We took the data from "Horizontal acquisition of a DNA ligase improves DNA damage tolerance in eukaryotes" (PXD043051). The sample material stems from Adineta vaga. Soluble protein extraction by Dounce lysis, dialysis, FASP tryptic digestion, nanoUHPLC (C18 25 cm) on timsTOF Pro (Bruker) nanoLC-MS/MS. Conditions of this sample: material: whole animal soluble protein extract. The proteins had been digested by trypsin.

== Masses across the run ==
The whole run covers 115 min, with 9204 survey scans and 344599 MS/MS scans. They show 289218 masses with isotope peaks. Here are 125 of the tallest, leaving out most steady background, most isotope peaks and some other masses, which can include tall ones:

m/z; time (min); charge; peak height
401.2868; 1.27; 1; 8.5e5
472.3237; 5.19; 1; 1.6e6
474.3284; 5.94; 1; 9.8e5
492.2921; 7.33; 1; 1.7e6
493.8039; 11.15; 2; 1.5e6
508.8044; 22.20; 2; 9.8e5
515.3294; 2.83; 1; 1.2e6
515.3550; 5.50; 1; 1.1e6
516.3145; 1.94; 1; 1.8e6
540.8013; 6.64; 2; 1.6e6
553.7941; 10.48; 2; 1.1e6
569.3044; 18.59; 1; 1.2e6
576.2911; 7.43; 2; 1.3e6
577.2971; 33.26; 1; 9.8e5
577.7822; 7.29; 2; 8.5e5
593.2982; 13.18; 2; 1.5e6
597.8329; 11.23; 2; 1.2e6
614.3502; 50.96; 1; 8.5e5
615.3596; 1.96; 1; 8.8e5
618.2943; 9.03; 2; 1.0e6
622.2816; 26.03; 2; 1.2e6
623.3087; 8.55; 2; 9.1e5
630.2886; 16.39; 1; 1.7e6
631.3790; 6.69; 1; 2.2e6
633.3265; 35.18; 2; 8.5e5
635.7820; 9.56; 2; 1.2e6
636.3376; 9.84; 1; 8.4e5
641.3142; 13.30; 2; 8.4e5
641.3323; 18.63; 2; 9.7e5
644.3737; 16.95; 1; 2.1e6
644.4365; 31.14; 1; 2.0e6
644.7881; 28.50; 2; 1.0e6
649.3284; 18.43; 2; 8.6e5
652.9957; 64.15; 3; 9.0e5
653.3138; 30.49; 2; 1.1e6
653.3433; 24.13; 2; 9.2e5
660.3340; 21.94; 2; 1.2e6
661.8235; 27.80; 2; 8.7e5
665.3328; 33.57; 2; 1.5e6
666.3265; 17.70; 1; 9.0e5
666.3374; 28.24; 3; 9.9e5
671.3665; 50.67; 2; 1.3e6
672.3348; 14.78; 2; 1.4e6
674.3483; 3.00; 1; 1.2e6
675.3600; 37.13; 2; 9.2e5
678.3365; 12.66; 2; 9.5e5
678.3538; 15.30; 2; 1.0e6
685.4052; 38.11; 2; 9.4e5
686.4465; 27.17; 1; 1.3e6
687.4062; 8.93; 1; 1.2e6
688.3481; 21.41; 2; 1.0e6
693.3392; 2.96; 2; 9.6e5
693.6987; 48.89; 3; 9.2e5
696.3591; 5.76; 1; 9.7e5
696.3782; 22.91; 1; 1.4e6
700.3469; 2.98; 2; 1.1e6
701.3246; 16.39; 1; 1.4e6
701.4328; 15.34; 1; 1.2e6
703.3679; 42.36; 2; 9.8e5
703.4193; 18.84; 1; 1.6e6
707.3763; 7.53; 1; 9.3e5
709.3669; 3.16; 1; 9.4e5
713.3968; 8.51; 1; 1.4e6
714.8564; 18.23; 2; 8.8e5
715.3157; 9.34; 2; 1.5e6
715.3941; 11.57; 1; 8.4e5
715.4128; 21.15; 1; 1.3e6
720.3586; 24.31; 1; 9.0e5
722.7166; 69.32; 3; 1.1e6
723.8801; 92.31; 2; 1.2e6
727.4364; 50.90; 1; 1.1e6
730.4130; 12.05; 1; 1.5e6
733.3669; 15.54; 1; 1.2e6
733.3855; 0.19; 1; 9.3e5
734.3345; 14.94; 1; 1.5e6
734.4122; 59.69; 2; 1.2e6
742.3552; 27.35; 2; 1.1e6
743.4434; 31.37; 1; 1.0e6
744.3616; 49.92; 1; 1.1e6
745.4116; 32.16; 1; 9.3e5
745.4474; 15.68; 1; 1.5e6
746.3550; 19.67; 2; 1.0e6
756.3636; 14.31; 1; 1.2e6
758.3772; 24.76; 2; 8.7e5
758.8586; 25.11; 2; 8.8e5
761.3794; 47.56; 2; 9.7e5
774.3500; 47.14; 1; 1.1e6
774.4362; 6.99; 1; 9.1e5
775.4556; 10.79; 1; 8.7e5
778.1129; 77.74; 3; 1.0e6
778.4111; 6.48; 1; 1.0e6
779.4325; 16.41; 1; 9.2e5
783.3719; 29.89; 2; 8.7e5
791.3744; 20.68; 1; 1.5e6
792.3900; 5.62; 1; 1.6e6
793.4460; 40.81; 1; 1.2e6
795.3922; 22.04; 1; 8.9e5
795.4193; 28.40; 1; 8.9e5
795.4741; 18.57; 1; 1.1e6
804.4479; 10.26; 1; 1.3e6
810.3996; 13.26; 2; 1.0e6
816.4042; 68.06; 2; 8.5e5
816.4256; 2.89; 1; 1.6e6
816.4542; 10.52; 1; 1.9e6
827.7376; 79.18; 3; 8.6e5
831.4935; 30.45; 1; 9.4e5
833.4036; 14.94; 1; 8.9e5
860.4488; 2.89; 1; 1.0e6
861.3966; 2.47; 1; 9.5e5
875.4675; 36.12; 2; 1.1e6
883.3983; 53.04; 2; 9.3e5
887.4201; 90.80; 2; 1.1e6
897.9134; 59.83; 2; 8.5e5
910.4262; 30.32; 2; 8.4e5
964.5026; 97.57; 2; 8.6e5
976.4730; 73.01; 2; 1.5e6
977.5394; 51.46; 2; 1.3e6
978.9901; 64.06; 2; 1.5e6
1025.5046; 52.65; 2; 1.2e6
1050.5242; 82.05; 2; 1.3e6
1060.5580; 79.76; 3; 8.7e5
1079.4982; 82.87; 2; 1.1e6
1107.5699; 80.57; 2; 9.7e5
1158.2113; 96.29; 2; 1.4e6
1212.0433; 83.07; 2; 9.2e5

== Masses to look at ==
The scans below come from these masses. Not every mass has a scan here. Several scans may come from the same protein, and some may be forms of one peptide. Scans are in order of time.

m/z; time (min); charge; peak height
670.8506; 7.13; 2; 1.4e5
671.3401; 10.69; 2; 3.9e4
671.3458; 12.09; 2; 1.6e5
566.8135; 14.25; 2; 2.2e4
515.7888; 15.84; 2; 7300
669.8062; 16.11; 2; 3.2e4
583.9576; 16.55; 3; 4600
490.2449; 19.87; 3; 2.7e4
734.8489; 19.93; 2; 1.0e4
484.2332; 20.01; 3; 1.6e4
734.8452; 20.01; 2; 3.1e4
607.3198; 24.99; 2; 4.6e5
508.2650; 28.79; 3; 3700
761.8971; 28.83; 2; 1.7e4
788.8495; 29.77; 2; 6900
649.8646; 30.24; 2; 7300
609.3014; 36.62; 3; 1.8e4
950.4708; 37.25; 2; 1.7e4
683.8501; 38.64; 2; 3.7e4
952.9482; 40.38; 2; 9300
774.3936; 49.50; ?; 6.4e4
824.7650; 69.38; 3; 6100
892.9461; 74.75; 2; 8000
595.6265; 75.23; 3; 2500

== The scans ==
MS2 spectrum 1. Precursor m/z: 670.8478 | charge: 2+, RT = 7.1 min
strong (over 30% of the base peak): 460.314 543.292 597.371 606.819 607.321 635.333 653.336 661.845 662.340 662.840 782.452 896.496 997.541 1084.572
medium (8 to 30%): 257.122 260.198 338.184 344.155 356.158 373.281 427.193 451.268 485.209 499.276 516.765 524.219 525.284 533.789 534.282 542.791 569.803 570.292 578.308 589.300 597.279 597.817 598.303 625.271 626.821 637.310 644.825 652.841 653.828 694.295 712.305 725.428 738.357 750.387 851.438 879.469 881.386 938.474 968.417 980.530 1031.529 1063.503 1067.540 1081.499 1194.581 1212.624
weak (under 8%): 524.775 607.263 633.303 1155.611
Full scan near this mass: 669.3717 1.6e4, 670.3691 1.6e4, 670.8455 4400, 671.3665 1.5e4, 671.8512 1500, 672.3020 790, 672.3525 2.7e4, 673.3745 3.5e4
What each peak is: y2 = 260.198, y3 = 373.281, y4 = 460.314, y5 = 597.371, y6 = 725.428, y7 = 782.452, y8 = 896.496, y9 = 997.541, y9^2 = 499.276, y10 = 1084.572, y10^2 = 542.791, y11 = 1155.611, y11^2 = 578.308, y12 = 1212.624, y12^2 = 606.819, y13^2 = 635.333, b4 = 257.122, b5 = 344.155, b10 = 881.386, b11 = 968.417, b12 = 1081.499, b13 = 1194.581, y8-17 = 879.469, y10-17 = 1067.540, y10-18^2 = 533.789, y10-17^2 = 534.282, y11-17^2 = 569.803, y12-18^2 = 597.817, y12-17^2 = 598.303, y13-17^2 = 626.821, b6-18 = 427.193, b12-18 = 1063.503, parent-18^2 = 661.845, parent-17^2 = 662.340, int. HSI = 338.184, int. HSIL = 451.268, y12^2 iso1 = 607.321, parent-17^2 iso1 = 662.840
Shortlist:
  AGGASTNGQHSILK	0.99
Protein: D-fructose-1,6-bisphosphate 1-phosphohydrolase (JYZ213_LOCUS39523, A0A815NCM1, Adineta steineri)

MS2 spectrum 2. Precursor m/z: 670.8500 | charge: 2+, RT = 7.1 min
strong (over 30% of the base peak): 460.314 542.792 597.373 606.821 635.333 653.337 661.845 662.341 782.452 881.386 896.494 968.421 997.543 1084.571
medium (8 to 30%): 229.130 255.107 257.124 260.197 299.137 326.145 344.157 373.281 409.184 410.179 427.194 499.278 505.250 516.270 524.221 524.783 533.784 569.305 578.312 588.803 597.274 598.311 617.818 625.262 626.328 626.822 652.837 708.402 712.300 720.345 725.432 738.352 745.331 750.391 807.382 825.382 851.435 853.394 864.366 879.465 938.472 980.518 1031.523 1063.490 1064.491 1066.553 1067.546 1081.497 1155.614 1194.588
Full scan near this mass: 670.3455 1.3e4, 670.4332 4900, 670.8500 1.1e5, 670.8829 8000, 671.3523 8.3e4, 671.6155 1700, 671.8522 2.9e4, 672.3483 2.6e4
Same precursor as scan 1 and at about the same time. The peaks in common include that scan's y9, y9^2, y10, y10^2, y11, y11^2, y12^2 and y13^2.
What each peak is: y2 = 260.197, y3 = 373.281, y4 = 460.314, y5 = 597.373, y6 = 725.432, y7 = 782.452, y8 = 896.494, y9 = 997.543, y9^2 = 499.278, y10 = 1084.571, y10^2 = 542.792, y11 = 1155.614, y11^2 = 578.312, y12^2 = 606.821, y13^2 = 635.333, b4 = 257.124, b5 = 344.157, b10 = 881.386, b11 = 968.421, b12 = 1081.497, b13 = 1194.588, y6-17 = 708.402, y8-17 = 879.465, y9-17 = 980.518, y10-17 = 1067.546, y10-18^2 = 533.784, y11-18^2 = 569.305, y12-17^2 = 598.311, y13-18^2 = 626.328, y13-17^2 = 626.822, b5-18 = 326.145, b6-18 = 427.194, b10-17 = 864.366, b12-18 = 1063.490, a4 = 229.130, a10 = 853.394, parent-18^2 = 661.845, parent-17^2 = 662.341, int. GQHS = 410.179, b12-18 iso1 = 1064.491
Shortlist:
  AGGASTNGQHSILK	0.99
Protein: D-fructose-1,6-bisphosphate 1-phosphohydrolase (JYZ213_LOCUS39523, A0A815NCM1, Adineta steineri)

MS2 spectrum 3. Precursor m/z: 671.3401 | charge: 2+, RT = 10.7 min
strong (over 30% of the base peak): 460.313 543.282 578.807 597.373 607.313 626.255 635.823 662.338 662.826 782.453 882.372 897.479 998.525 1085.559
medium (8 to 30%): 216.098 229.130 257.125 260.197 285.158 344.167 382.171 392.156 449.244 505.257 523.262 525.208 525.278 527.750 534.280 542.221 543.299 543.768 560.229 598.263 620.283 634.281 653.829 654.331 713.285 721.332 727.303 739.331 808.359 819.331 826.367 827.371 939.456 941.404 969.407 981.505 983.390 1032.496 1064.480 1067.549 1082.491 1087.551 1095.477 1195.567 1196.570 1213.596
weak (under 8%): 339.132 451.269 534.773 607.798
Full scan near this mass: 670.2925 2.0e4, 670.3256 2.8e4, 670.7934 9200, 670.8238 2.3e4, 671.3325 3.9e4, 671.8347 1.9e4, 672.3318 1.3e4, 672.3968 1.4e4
Compared with scan 2, this peptide measures about 0.98 Da heavier. Shared peaks include scan 2's b4, y2, y4, y5 and y7. Moved by the same mass: scan 2's b10 to 882.372, b11 to 969.407, b12 to 1082.491, b13 to 1195.567, y8 to 897.479.
What each peak is: y2 = 260.197, y4 = 460.313, y5 = 597.373, y7 = 782.453, y8 = 897.479, y8^2 = 449.244, y9 = 998.525, y10 = 1085.559, y10^2 = 543.282, y11^2 = 578.807, y12^2 = 607.313, y13^2 = 635.823, b4 = 257.125, b7 = 560.229, b10 = 882.372, b11 = 969.407, b12 = 1082.491, b13 = 1195.567, y9-17 = 981.505, y10-18 = 1067.549, y10-18^2 = 534.280, y10-17^2 = 534.773, b7-18 = 542.221, b9-18 = 727.303, b12-18 = 1064.480, a4 = 229.130, a11 = 941.404, parent-18^2 = 662.338, parent-17^2 = 662.826, int. GAS = 216.098, int. HSIL = 451.269, b13 iso1 = 1196.570
Shortlist:
  AGGASTN[Deamidated]GQHSILK	0.99
Protein: D-fructose-1,6-bisphosphate 1-phosphohydrolase (JYZ213_LOCUS39523, A0A815NCM1, Adineta steineri)

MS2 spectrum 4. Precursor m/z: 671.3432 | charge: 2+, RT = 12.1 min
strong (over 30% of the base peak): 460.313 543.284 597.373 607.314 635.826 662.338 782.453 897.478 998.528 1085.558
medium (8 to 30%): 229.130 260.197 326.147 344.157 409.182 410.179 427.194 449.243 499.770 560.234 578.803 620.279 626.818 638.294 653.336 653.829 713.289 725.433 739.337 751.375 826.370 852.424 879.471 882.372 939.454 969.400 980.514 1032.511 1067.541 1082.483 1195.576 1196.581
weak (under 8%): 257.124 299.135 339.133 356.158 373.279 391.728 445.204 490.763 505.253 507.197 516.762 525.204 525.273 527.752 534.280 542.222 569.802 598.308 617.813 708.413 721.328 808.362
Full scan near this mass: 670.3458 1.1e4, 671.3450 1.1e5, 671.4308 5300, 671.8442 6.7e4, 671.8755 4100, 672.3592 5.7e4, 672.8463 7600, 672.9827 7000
Same precursor as scan 3. The peaks in common include that scan's y8, y8^2, y9, y10, y10^2, y11^2, y12^2 and y13^2.
What each peak is: y2 = 260.197, y3 = 373.279, y4 = 460.313, y5 = 597.373, y6 = 725.433, y7 = 782.453, y7^2 = 391.728, y8 = 897.478, y8^2 = 449.243, y9 = 998.528, y9^2 = 499.770, y10 = 1085.558, y10^2 = 543.284, y11^2 = 578.803, y12^2 = 607.314, y13^2 = 635.826, b4 = 257.124, b5 = 344.157, b6 = 445.204, b7 = 560.234, b10 = 882.372, b11 = 969.400, b12 = 1082.483, b13 = 1195.576, y6-17 = 708.413, y8-18 = 879.471, y9-18 = 980.514, y9-18^2 = 490.763, y10-18 = 1067.541, y10-18^2 = 534.280, y11-18^2 = 569.802, y12-17 = 1196.581, y12-18^2 = 598.308, y13-18^2 = 626.818, b5-18 = 326.147, b6-18 = 427.194, b7-18 = 542.222, a4 = 229.130, parent-18^2 = 662.338, int. GQHS = 410.179
Shortlist:
  AGGASTN[Deamidated]GQHSILK	0.99
Protein: D-fructose-1,6-bisphosphate 1-phosphohydrolase (JYZ213_LOCUS39523, A0A815NCM1, Adineta steineri)

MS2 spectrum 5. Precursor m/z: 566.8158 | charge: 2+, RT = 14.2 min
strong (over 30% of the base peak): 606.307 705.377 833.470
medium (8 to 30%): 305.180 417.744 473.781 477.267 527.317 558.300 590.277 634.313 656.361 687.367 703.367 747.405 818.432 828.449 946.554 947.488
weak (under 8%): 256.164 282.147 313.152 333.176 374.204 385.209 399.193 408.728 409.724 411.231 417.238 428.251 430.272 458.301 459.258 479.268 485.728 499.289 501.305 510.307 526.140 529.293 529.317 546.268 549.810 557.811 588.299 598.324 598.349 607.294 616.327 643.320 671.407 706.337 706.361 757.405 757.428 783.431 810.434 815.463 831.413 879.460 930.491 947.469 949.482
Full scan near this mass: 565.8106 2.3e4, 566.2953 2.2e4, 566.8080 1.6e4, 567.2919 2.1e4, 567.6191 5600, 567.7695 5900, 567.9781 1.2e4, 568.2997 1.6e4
What each peak is: y3 = 305.180, y5 = 477.267, y6 = 606.307, y7 = 705.377, y8 = 833.470, y8^2 = 417.238, y9 = 946.554, y9^2 = 473.781, b4 = 428.251, b5 = 527.317, b6 = 656.361, b7 = 757.405, b8 = 828.449, y5-18 = 459.258, y6-18 = 588.299, y7-18 = 687.367, y8-18 = 815.463, y8-17^2 = 408.728, b3-18 = 282.147, b8-18 = 810.434, parent-18^2 = 557.811, parent-17^2 = 558.300
Shortlist:
  DALKVETASAK	0.99
Protein: LIM zinc-binding domain-containing protein (QVE165_LOCUS3173, A0A813RHR8, Adineta steineri)

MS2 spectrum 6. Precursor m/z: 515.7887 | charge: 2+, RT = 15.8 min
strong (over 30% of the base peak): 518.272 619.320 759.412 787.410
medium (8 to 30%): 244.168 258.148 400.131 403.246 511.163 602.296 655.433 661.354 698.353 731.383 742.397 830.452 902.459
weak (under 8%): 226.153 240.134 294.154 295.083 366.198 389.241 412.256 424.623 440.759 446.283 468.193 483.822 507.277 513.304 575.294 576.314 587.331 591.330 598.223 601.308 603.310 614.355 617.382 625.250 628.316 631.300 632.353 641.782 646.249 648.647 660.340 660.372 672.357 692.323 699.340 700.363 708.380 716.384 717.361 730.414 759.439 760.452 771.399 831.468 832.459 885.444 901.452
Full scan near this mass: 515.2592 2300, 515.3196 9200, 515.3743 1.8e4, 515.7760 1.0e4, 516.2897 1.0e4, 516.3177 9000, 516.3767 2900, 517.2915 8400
What each peak is: y2 = 244.168, y4 = 412.256, y5 = 513.304, b3 = 403.246, b4 = 518.272, b5 = 619.320, b7 = 787.410, y2-18 = 226.153, b5-18 = 601.308, b5-17 = 602.296, b6-17 = 699.340, a7 = 759.412, parent-17^2 = 507.277
Shortlist:
  RFVDTPAPK	0.99
Protein: LIM zinc-binding domain-containing protein (QVE165_LOCUS3173, A0A813RHR8, Adineta steineri)

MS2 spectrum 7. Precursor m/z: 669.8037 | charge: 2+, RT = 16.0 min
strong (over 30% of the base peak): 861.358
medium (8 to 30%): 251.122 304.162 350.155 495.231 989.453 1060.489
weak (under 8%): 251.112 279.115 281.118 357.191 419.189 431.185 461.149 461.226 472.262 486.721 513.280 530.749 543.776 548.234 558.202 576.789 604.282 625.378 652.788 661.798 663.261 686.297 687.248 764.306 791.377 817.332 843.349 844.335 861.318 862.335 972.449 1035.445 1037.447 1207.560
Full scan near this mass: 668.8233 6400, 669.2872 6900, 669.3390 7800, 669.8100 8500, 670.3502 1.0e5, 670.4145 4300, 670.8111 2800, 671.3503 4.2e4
What each peak is: y2 = 304.162, y3 = 419.189, y4 = 548.234, y5 = 663.261, y6 = 764.306, y7 = 861.358, y7^2 = 431.185, y8 = 989.453, y8^2 = 495.231, y9 = 1060.489, y9^2 = 530.749, y10 = 1207.560, y10^2 = 604.282, b2 = 279.115, b3 = 350.155, b7 = 791.377, b9 = 1035.445, y7-18 = 843.349, y7-17 = 844.335, y8-17^2 = 486.721, b4-17 = 461.226, a2 = 251.122, int. TDED = 461.149, int. PTDED = 558.202, int. PTDEDE = 687.248
Shortlist:
  MFAKPTDEDER	0.99
Protein: LIM zinc-binding domain-containing protein (QVE165_LOCUS3173, A0A813RHR8, Adineta steineri)

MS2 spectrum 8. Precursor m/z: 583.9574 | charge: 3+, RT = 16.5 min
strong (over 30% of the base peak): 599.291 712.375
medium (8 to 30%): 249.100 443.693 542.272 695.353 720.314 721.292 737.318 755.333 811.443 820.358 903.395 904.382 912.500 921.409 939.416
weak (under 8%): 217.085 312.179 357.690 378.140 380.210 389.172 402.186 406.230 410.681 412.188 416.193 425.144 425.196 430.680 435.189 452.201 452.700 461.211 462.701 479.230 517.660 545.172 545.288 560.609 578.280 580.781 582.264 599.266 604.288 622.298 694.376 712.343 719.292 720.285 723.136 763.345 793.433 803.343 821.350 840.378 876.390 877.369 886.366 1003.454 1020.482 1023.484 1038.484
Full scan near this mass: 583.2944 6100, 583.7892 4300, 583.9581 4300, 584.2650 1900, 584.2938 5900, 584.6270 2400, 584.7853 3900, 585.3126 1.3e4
What each peak is: y2 = 312.179, y4 = 542.272, y5 = 599.291, y6 = 712.375, y7 = 811.443, y7^2 = 406.230, y8 = 912.500, b6 = 737.318, b8 = 939.416, b9 = 1038.484, y5-17 = 582.264, y6-18 = 694.376, y6-17 = 695.353, y7-18 = 793.433, b2-17 = 249.100, b6-17 = 720.285, b7-18 = 820.358, b7-17 = 821.350, b7-18^2 = 410.681, b8-18 = 921.409, b8-18^2 = 461.211, b9-18 = 1020.482, parent-17^3 = 578.280
Shortlist:
  QHVENETTVIGTEHR	0.99
Protein: PIPK domain-containing protein (EDS130_LOCUS3378, A0A813QSF4, Adineta ricciae)

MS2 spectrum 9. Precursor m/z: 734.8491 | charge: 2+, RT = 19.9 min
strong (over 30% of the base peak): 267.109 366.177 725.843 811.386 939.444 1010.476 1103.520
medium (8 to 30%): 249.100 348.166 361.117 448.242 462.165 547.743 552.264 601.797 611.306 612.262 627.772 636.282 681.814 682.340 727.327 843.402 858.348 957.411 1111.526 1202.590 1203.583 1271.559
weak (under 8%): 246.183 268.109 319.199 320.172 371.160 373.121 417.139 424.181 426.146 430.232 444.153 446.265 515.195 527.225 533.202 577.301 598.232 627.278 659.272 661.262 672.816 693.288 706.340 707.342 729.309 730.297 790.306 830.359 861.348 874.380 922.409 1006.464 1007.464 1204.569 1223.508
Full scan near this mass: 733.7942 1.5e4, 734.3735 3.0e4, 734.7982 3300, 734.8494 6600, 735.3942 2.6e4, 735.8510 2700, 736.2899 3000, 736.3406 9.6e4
What each peak is: y2 = 246.183, y4 = 446.265, y5 = 577.301, y6 = 706.340, y7 = 843.402, y8 = 1006.464, y9 = 1103.520, y9^2 = 552.264, y10 = 1202.590, y10^2 = 601.797, b2 = 267.109, b3 = 366.177, b9^2 = 547.743, b10 = 1223.508, b10^2 = 612.262, b2-18 = 249.100, b3-18 = 348.166, b7-18 = 874.380, parent-18^2 = 725.843, int. PYHE = 527.225, y8 iso1 = 1007.464, y10 iso1 = 1203.583
Shortlist:
  EHVPYHEMAEVK	0.99
Protein: LIM zinc-binding domain-containing protein (QVE165_LOCUS3173, A0A813RHR8, Adineta steineri)

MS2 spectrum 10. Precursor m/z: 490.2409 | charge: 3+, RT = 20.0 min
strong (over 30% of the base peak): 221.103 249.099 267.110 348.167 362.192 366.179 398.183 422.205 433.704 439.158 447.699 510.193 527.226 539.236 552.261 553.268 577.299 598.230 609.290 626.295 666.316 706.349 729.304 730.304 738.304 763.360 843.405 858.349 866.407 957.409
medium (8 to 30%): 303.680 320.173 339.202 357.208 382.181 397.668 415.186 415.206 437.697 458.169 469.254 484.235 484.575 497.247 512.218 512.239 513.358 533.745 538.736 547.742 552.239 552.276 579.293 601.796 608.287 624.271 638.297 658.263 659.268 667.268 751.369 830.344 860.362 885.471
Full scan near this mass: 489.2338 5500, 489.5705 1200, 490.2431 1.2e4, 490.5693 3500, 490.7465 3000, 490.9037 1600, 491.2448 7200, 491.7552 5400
The same neutral mass as scan 9, at another charge and at about the same time. Shared peaks include that scan's b2, b3, b9^2, y5, y6, y7, y9^2 and y10^2.
What each peak is: y5 = 577.299, y6 = 706.349, y7 = 843.405, y7^2 = 422.205, y9^2 = 552.261, y10^2 = 601.796, b2 = 267.110, b3 = 366.179, b5 = 626.295, b6 = 763.360, b6^2 = 382.181, b8^2 = 512.218, b9^2 = 547.742, y3-18 = 357.208, b2-18 = 249.099, b3-18 = 348.167, b5-18 = 608.287, b7-18^2 = 437.697, b9-18^2 = 538.736, parent-18^3 = 484.235, int. PYH = 398.183, int. PYHE = 527.226, int. PYHEM = 658.263, int. PYHEMA = 729.304
Shortlist:
  EHVPYHEMAEVK	0.90
Protein: LIM zinc-binding domain-containing protein (QVE165_LOCUS3173, A0A813RHR8, Adineta steineri)

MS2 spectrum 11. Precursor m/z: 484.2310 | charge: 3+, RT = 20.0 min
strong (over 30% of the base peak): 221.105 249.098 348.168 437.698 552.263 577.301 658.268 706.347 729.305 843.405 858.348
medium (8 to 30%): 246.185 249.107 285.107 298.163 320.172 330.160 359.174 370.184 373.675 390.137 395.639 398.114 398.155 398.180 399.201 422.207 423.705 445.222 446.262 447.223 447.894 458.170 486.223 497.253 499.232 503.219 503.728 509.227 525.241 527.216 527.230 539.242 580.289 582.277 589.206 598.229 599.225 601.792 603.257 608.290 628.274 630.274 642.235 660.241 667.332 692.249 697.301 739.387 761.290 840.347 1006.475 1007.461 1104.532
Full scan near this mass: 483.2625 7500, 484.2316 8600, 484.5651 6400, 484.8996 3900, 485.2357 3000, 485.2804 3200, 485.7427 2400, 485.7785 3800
Against scan 9, the neutral mass is about 18.01 Da lighter. Shared peaks include scan 9's y2, y4, y5, y6, y7, y8, y9^2 and y10^2. Moved by the same mass, divided by the ion's charge: that scan's b2 to 249.098, b3 to 348.168, b10^2 to 603.257.
What each peak is: y2 = 246.185, y4 = 446.262, y5 = 577.301, y6 = 706.347, y7 = 843.405, y7^2 = 422.207, y8 = 1006.475, y9^2 = 552.263, y10^2 = 601.792, y11^3 = 447.223, b2 = 249.098, b3 = 348.168, b4 = 445.222, b5 = 608.290, b7^2 = 437.698, b8^2 = 503.219, b10^2 = 603.257, b3-18 = 330.160, a2 = 221.105, a3 = 320.172, a5 = 580.289, int. PYH = 398.180, int. HVPY = 497.253, int. PYHE = 527.230, int. PYHEM = 658.268, int. PYHEMA = 729.305
Shortlist:
  [Glu->pyro-Glu]-EHVPYHEMAEVK	0.60
Protein: LIM zinc-binding domain-containing protein (QVE165_LOCUS3173, A0A813RHR8, Adineta steineri), if the peptide is right

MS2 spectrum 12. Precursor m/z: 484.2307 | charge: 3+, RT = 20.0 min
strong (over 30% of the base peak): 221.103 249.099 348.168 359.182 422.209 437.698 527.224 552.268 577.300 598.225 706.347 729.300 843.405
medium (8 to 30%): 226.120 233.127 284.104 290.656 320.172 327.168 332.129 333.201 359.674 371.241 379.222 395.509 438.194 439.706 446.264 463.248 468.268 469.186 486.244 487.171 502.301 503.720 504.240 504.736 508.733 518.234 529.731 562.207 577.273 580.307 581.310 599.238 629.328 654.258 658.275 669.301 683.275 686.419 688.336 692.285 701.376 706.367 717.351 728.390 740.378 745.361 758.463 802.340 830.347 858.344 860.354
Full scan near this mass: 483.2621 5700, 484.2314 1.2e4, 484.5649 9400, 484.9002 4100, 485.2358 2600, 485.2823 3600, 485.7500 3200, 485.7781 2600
What each peak is: y4 = 446.264, y5 = 577.300, y6 = 706.347, y7 = 843.405, y7^2 = 422.209, y9^2 = 552.268, b2 = 249.099, b3 = 348.168, b7^2 = 437.698, y6-18 = 688.336, b9-18^2 = 529.731, a2 = 221.103, a3 = 320.172, int. EMA = 332.129, int. HEMA = 469.186, int. PYHE = 527.224
Shortlist:
  [Glu->pyro-Glu]-EHVPYHEMAEVK	0.45
Protein: LIM zinc-binding domain-containing protein (QVE165_LOCUS3173, A0A813RHR8, Adineta steineri), if the peptide is right

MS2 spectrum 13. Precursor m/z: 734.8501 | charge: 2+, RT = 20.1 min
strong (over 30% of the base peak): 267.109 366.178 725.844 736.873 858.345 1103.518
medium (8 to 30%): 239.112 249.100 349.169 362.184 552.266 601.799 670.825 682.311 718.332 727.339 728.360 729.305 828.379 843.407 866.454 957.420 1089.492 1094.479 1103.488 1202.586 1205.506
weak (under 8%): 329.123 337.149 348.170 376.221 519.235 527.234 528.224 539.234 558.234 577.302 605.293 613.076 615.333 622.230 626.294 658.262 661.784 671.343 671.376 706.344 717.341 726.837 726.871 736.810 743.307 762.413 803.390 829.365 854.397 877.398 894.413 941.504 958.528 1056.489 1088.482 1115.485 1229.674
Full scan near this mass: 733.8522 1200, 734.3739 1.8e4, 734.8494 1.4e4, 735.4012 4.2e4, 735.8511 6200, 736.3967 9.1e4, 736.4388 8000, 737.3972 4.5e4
Same precursor as scan 9 and at about the same time. Recurring here: scan 9's b3, y5, y6, y7, y9, y9^2, y10 and y10^2.
What each peak is: y5 = 577.302, y6 = 706.344, y7 = 843.407, y9 = 1103.518, y9^2 = 552.266, y10 = 1202.586, y10^2 = 601.799, b2 = 267.109, b3 = 366.178, b5 = 626.294, b9 = 1094.479, b2-18 = 249.100, b3-18 = 348.170, b10-18 = 1205.506, a2 = 239.112, parent-18^2 = 725.844, int. PYHEM = 658.262, int. PYHEMA = 729.305
Shortlist:
  EHVPYHEMAEVK	0.99
Protein: LIM zinc-binding domain-containing protein (QVE165_LOCUS3173, A0A813RHR8, Adineta steineri)

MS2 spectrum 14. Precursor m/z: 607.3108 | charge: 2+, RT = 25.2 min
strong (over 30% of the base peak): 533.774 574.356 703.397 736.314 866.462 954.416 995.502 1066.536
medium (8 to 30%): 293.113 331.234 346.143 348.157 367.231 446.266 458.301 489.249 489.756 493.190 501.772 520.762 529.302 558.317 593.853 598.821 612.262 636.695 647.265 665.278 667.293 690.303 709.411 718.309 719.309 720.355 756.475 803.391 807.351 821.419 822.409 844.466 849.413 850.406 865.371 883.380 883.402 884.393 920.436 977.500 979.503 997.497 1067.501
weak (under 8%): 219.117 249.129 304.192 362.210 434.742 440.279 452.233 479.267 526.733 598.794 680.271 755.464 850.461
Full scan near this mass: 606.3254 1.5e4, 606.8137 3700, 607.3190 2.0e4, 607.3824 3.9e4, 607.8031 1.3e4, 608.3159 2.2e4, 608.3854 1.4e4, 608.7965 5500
What each peak is: y3 = 331.234, y4 = 446.266, y5 = 574.356, y6 = 703.397, y7 = 866.462, y8 = 995.502, y9 = 1066.536, y9^2 = 533.774, b3 = 348.157, b7 = 883.380, b8 = 954.416, b9 = 1067.501, y8-18 = 977.500, y8-18^2 = 489.249, b7-18 = 865.371, parent-17^2 = 598.794, int. EY = 293.113, int. AEYE = 493.190
Shortlist:
  FAEYEKDALK	0.99
Protein: LIM zinc-binding domain-containing protein (QVE165_LOCUS3173, A0A813RHR8, Adineta steineri)

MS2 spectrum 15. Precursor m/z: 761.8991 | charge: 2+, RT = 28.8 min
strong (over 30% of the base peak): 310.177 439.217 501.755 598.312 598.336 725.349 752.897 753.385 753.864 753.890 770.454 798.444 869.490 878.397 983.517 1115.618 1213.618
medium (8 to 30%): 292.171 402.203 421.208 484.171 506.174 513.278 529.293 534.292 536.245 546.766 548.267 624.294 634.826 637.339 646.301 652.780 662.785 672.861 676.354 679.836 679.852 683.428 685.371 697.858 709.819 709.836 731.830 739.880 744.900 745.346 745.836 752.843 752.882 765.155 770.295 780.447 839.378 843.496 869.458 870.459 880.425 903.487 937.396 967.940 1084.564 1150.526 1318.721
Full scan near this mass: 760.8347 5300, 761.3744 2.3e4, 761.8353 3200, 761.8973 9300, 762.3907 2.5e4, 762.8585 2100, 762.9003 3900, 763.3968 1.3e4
What each peak is: y2 = 310.177, y3 = 439.217, y6 = 725.349, b5 = 598.336, b6 = 685.371, b7 = 798.444, b8 = 869.490, b9 = 983.517, b10 = 1084.564, b11 = 1213.618, y3-18 = 421.208, b7-18 = 780.447, b11-18^2 = 598.312, b12-18^2 = 679.836, a7 = 770.454, parent-18^2 = 752.897, parent-17^2 = 753.385, parent-17^2 iso1 = 753.890
Shortlist:
  REQLASLANTEYK	0.99
Protein: LIM zinc-binding domain-containing protein (QVE165_LOCUS3173, A0A813RHR8, Adineta steineri)

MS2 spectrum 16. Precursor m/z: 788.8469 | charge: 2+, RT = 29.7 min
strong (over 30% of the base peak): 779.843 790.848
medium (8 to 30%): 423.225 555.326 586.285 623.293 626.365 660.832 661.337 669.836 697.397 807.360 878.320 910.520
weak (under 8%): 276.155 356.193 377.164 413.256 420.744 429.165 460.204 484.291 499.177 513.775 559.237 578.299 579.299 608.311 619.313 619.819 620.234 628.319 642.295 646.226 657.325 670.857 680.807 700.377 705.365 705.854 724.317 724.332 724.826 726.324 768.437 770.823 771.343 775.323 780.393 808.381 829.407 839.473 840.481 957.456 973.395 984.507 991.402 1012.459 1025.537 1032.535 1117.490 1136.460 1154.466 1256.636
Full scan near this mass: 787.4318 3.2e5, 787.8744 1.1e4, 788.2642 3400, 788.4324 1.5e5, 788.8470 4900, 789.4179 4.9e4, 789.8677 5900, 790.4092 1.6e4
What each peak is: y2 = 276.155, y3 = 423.225, y4 = 586.285, y7 = 957.456, y8 = 1117.490, y9^2 = 623.293, y10^2 = 680.807, y11^2 = 724.317, b4 = 460.204, b5 = 620.234, b7 = 878.320, b8 = 991.402, b9 = 1154.466, b8-18 = 973.395, b9-18 = 1136.460, parent-18^2 = 779.843, y11^2 iso1 = 724.826
Shortlist:
  ESDKC[Carbamidomethyl]EEIYFEK	0.99
Protein: a variant or close relative of LIM zinc-binding domain-containing protein (QVE165_LOCUS3173, A0A813RHR8, Adineta steineri)

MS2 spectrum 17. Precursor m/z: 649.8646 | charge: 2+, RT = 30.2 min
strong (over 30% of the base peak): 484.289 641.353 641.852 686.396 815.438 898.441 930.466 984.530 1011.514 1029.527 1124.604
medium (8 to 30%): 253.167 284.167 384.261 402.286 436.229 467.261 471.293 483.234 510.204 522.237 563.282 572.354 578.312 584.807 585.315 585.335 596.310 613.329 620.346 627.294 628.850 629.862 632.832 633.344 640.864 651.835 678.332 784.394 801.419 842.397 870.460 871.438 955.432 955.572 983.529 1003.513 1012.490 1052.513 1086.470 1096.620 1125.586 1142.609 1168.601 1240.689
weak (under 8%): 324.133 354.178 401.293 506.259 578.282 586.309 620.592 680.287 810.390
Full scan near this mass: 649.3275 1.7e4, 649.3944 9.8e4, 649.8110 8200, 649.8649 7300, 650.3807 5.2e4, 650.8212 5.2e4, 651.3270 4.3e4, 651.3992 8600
What each peak is: y3 = 401.293, y5 = 572.354, y6 = 686.396, y7 = 815.438, y8 = 930.466, y9 = 1029.527, b4 = 484.289, b5 = 613.329, b7 = 784.394, b8 = 898.441, b9 = 1011.514, b9^2 = 506.259, b10 = 1124.604, y3-17 = 384.261, y10-17 = 1168.601, y10-17^2 = 584.807, b2-17 = 253.167, b4-17 = 467.261, b5-17 = 596.310, a5 = 585.335, a9 = 983.529, parent-18^2 = 640.864, parent-17^2 = 641.353, a9 iso1 = 984.530
Shortlist:
  IRVDENGNIIR	0.99
Protein: LIM zinc-binding domain-containing protein (QVE165_LOCUS3173, A0A813RHR8, Adineta steineri)

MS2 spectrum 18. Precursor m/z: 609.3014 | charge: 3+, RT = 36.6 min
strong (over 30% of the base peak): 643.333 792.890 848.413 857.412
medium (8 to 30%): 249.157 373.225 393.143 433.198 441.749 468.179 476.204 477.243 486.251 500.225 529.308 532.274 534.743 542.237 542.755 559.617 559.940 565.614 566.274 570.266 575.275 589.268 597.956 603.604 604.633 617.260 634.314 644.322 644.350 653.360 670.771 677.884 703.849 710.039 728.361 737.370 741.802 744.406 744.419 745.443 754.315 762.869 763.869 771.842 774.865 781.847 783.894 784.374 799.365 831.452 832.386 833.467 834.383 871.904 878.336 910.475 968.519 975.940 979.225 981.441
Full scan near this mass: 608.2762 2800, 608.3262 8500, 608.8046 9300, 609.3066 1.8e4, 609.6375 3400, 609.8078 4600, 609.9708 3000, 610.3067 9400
What each peak is: nothing assigned
Shortlist: unidentified

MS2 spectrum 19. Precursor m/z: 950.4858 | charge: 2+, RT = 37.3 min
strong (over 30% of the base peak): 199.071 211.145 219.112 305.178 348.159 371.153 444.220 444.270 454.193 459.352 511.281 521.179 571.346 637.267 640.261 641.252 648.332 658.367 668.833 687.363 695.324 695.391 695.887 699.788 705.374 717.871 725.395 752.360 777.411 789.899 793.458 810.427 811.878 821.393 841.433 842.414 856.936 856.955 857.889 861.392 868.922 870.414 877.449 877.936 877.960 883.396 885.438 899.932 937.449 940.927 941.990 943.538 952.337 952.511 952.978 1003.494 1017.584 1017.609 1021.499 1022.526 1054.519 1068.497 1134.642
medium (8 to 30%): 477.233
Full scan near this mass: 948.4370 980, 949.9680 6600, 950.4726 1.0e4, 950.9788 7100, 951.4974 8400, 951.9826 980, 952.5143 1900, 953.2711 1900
Relative to scan 14, the neutral mass is about 686.35 Da heavier. The peaks in common include that scan's b3 and b7. Shifted by that mass: that scan's y3 to 1017.584 (y10 here).
What each peak is: y3 = 305.178, y7 = 705.374, y10 = 1017.584, y13^2 = 695.391, y15^2 = 841.433, b2 = 219.112, b3 = 348.159, b5 = 640.261, b7 = 883.396, b16^2 = 877.449, y7-18 = 687.363, b14-17^2 = 789.899, b16-17^2 = 868.922, parent-17^2 = 941.990
Shortlist:
  FAEYEKDALKVETASAK	0.98
Protein: LIM zinc-binding domain-containing protein (QVE165_LOCUS3173, A0A813RHR8, Adineta steineri)

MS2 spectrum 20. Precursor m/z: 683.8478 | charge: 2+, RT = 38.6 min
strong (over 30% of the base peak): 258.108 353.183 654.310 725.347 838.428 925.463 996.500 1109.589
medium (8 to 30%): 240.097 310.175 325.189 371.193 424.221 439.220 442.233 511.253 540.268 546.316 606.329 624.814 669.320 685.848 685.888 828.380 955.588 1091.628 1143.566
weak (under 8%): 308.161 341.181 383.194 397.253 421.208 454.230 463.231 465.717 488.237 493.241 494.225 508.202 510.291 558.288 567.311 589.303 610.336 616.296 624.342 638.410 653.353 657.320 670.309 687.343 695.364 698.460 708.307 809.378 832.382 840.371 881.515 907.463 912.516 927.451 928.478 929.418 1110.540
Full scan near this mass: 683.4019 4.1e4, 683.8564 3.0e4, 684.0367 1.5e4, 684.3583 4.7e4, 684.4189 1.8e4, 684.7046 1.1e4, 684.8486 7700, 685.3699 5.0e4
Relative to scan 15, this peptide measures about 156.10 Da lighter. Recurring here: scan 15's y2, y3 and y6. Shifted by that mass: scan 15's b5 to 442.233 (b4 here), b10 to 928.478 (b9 here).
What each peak is: y2 = 310.175, y3 = 439.220, y4 = 540.268, y5 = 654.310, y6 = 725.347, y7 = 838.428, y8 = 925.463, y8^2 = 463.231, y9 = 996.500, y10 = 1109.589, b2 = 258.108, b3 = 371.193, b4 = 442.233, b9 = 928.478, y3-18 = 421.208, y6-17 = 708.307, y8-18 = 907.463, y8-18^2 = 454.230, b2-18 = 240.097, b3-18 = 353.183, b4-18 = 424.221, b5-18 = 511.253, b6-18 = 624.342, b7-18 = 695.364, int. NTEY = 508.202
Shortlist:
  EQLASLANTEYK	0.99
Protein: LIM zinc-binding domain-containing protein (QVE165_LOCUS3173, A0A813RHR8, Adineta steineri)

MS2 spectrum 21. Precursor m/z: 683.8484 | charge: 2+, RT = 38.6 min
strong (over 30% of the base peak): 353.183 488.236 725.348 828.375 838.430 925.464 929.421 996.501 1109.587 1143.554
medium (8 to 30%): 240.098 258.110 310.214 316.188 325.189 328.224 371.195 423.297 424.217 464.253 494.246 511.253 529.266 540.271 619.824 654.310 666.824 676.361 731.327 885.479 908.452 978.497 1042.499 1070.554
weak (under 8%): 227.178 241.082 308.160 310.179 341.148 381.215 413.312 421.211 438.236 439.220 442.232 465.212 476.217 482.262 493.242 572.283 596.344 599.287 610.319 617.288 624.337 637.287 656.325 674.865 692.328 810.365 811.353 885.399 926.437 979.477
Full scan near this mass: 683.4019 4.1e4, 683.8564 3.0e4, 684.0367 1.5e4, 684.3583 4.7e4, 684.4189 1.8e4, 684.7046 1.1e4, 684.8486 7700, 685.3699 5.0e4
The same precursor as scan 20 and at about the same time. Shared peaks include scan 20's y3, y4, y5, y6, y7, y8, y9 and y10.
What each peak is: y2 = 310.179, y3 = 439.220, y4 = 540.271, y5 = 654.310, y6 = 725.348, y7 = 838.430, y8 = 925.464, y9 = 996.501, y10 = 1109.587, b2 = 258.110, b3 = 371.195, b4 = 442.232, b5 = 529.266, y3-18 = 421.211, y5-17 = 637.287, y8-17 = 908.452, y9-18 = 978.497, y9-17 = 979.477, y11-18^2 = 610.319, b2-18 = 240.098, b2-17 = 241.082, b3-18 = 353.183, b4-18 = 424.217, b5-18 = 511.253, b6-18 = 624.337
Shortlist:
  EQLASLANTEYK	0.99
Protein: LIM zinc-binding domain-containing protein (QVE165_LOCUS3173, A0A813RHR8, Adineta steineri)

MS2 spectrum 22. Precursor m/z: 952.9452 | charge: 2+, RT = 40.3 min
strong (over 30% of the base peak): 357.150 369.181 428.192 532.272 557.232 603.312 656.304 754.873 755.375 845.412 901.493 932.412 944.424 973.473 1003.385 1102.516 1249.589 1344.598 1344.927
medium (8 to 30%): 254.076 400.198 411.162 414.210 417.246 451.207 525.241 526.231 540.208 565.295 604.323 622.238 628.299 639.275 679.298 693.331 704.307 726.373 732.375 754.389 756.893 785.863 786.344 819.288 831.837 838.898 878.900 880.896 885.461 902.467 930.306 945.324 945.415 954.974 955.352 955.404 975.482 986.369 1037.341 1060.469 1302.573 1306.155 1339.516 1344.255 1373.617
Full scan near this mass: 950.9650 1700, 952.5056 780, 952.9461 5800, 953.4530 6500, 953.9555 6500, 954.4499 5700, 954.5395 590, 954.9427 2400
What each peak is: y3 = 417.246, y4 = 532.272, y5 = 603.312, y7 = 845.412, y8 = 973.473, y9 = 1102.516, y10 = 1249.589, y14^2 = 838.898, b3 = 357.150, b4 = 428.192, b5 = 557.232, b6 = 656.304, b8 = 932.412, b9 = 1060.469, b11 = 1302.573, b12 = 1373.617, b4-17 = 411.162, b5-17 = 540.208, b6-17 = 639.275, b7-17 = 786.344, a4 = 400.198, parent-17^2 = 944.424
Shortlist:
  NNQAEVFEQNQADLER	0.99
Protein: RING-type domain-containing protein (EDS130_LOCUS1419, A0A813NIP8, Adineta ricciae)

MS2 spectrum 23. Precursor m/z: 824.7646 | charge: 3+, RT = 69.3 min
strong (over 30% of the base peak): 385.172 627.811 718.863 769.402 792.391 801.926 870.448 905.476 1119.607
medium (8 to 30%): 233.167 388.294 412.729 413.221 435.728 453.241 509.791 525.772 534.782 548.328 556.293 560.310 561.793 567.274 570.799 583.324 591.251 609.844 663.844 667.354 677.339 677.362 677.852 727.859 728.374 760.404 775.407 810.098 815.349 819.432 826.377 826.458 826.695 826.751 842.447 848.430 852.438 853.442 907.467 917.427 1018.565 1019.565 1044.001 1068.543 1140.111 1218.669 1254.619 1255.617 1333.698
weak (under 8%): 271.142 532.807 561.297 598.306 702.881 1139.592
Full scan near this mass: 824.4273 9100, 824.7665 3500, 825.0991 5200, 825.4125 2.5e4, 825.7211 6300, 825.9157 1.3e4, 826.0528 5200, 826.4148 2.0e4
What each peak is: y9 = 1119.607, y9^2 = 560.310, y11 = 1333.698, y11^2 = 667.354, y12^2 = 702.881, b8 = 905.476, b8^2 = 453.241, b9 = 1068.543, b9^2 = 534.782, b10 = 1139.592, b12^2 = 677.362, y13-18^2 = 775.407, y14-17^2 = 819.432, b9-18^2 = 525.772, b10-18^2 = 561.297
Shortlist:
  KEQFATLSYATLRC[Carbamidomethyl]GGRIC[Carbamidomethyl]IK	0.60
Protein: Uncharacterized protein (JYZ213_LOCUS13701, A0A814DUL7, Adineta steineri), if the peptide is right

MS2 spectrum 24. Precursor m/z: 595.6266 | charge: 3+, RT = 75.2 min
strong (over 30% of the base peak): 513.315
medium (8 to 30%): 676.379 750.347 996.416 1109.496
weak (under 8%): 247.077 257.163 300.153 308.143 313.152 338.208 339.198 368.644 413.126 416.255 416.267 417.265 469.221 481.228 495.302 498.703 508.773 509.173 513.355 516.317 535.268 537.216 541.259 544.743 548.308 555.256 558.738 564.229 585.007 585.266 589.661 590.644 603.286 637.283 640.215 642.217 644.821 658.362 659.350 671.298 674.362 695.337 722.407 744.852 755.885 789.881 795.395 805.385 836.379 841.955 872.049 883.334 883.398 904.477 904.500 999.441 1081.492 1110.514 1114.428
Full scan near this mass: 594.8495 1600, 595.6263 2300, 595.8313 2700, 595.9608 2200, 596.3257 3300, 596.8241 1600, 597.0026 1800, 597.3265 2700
What each peak is: y4 = 416.267, y5 = 513.315, y5^2 = 257.163, y6 = 676.379, y8 = 904.500, b5 = 603.286, b6 = 750.347, b8 = 996.416, b8^2 = 498.703, b9 = 1109.496, b9^2 = 555.256, y6-17 = 659.350, b3-18 = 339.198, b5-18 = 585.266, int. DM = 247.077, int. DMDF = 509.173
Shortlist:
  LKDMDFMDLYPAGIR	0.99
Protein: PIPK domain-containing protein (EDS130_LOCUS3378, A0A813QSF4, Adineta ricciae)

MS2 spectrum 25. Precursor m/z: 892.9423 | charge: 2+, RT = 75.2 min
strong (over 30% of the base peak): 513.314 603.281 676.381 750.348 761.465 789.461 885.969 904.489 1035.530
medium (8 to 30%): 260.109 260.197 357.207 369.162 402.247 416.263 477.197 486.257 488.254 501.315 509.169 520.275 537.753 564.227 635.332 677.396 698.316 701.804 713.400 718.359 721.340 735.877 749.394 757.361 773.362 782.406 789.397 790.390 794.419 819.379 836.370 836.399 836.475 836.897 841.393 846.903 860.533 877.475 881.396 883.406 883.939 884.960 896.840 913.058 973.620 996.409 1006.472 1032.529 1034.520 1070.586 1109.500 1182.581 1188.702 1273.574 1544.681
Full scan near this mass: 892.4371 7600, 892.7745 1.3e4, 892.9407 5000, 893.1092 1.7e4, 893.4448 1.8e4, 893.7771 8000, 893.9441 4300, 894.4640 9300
The same neutral mass as scan 24, at another charge and at about the same time. Shared peaks include that scan's b5, b6, b8, b9, y4, y5, y6 and y8.
What each peak is: y4 = 416.263, y5 = 513.314, y6 = 676.381, y7 = 789.461, y8 = 904.489, y9 = 1035.530, y14^2 = 836.399, b4 = 488.254, b5 = 603.281, b6 = 750.348, b7 = 881.396, b8 = 996.409, b9 = 1109.500, parent-18^2 = 883.939, int. DMDF = 509.169, y14^2 iso1 = 836.897
Shortlist:
  LKDMDFMDLYPAGIR	0.99
Protein: PIPK domain-containing protein (EDS130_LOCUS3378, A0A813QSF4, Adineta ricciae)

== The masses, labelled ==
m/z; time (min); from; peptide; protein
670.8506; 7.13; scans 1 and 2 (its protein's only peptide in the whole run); AGGASTNGQHSILK; D-fructose-1,6-bisphosphate 1-phosphohydrolase (A0A815NCM1) (rests on one peptide)
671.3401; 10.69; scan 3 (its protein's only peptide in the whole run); AGGASTN[Deamidated]GQHSILK; D-fructose-1,6-bisphosphate 1-phosphohydrolase (A0A815NCM1) (rests on one peptide)
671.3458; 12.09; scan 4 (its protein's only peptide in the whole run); AGGASTN[Deamidated]GQHSILK; D-fructose-1,6-bisphosphate 1-phosphohydrolase (A0A815NCM1) (rests on one peptide)
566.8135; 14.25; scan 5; DALKVETASAK; LIM zinc-binding domain-containing protein (A0A813RHR8)
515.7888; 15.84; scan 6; RFVDTPAPK; LIM zinc-binding domain-containing protein (A0A813RHR8)
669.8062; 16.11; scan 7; MFAKPTDEDER; LIM zinc-binding domain-containing protein (A0A813RHR8)
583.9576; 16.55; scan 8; QHVENETTVIGTEHR; PIPK domain-containing protein (A0A813QSF4)
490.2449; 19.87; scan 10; EHVPYHEMAEVK; LIM zinc-binding domain-containing protein (A0A813RHR8)
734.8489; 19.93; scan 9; EHVPYHEMAEVK; LIM zinc-binding domain-containing protein (A0A813RHR8)
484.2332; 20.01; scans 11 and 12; [Glu->pyro-Glu]-EHVPYHEMAEVK (uncertain); LIM zinc-binding domain-containing protein (A0A813RHR8), if the peptide is right
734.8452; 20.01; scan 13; EHVPYHEMAEVK; LIM zinc-binding domain-containing protein (A0A813RHR8)
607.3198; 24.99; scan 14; FAEYEKDALK; LIM zinc-binding domain-containing protein (A0A813RHR8)
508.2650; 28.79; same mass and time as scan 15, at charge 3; REQLASLANTEYK; LIM zinc-binding domain-containing protein (A0A813RHR8)
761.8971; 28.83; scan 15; REQLASLANTEYK; LIM zinc-binding domain-containing protein (A0A813RHR8)
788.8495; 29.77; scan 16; ESDKC[Carbamidomethyl]EEIYFEK; a variant or close relative of LIM zinc-binding domain-containing protein (A0A813RHR8)
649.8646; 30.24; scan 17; IRVDENGNIIR; LIM zinc-binding domain-containing protein (A0A813RHR8)
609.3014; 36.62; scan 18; not assigned; -
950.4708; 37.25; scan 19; FAEYEKDALKVETASAK; LIM zinc-binding domain-containing protein (A0A813RHR8)
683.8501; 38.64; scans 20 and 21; EQLASLANTEYK; LIM zinc-binding domain-containing protein (A0A813RHR8)
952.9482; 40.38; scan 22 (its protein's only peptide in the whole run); NNQAEVFEQNQADLER; RING-type domain-containing protein (A0A813NIP8) (rests on one peptide)
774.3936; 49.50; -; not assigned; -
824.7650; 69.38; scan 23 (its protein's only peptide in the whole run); KEQFATLSYATLRC[Carbamidomethyl]GGRIC[Carbamidomethyl]IK (uncertain); Uncharacterized protein (A0A814DUL7), if the peptide is right (rests on one peptide)
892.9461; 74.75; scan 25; LKDMDFMDLYPAGIR; PIPK domain-containing protein (A0A813QSF4)
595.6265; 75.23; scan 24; LKDMDFMDLYPAGIR; PIPK domain-containing protein (A0A813QSF4)

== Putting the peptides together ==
- Scans 5, 6, 7, 9, 10, 13, 14, 15, 16, 17, 19, 20 and 21: 10 peptides of LIM zinc-binding domain-containing protein (QVE165_LOCUS3173, A0A813RHR8, Adineta steineri) or of its close relatives. Scans 11 and 12 may belong here too.
- Scans 8, 24 and 25: 2 peptides of PIPK domain-containing protein (EDS130_LOCUS3378, A0A813QSF4, Adineta ricciae). These scans cover residues 66-80 and 260-274 of its 520 residues.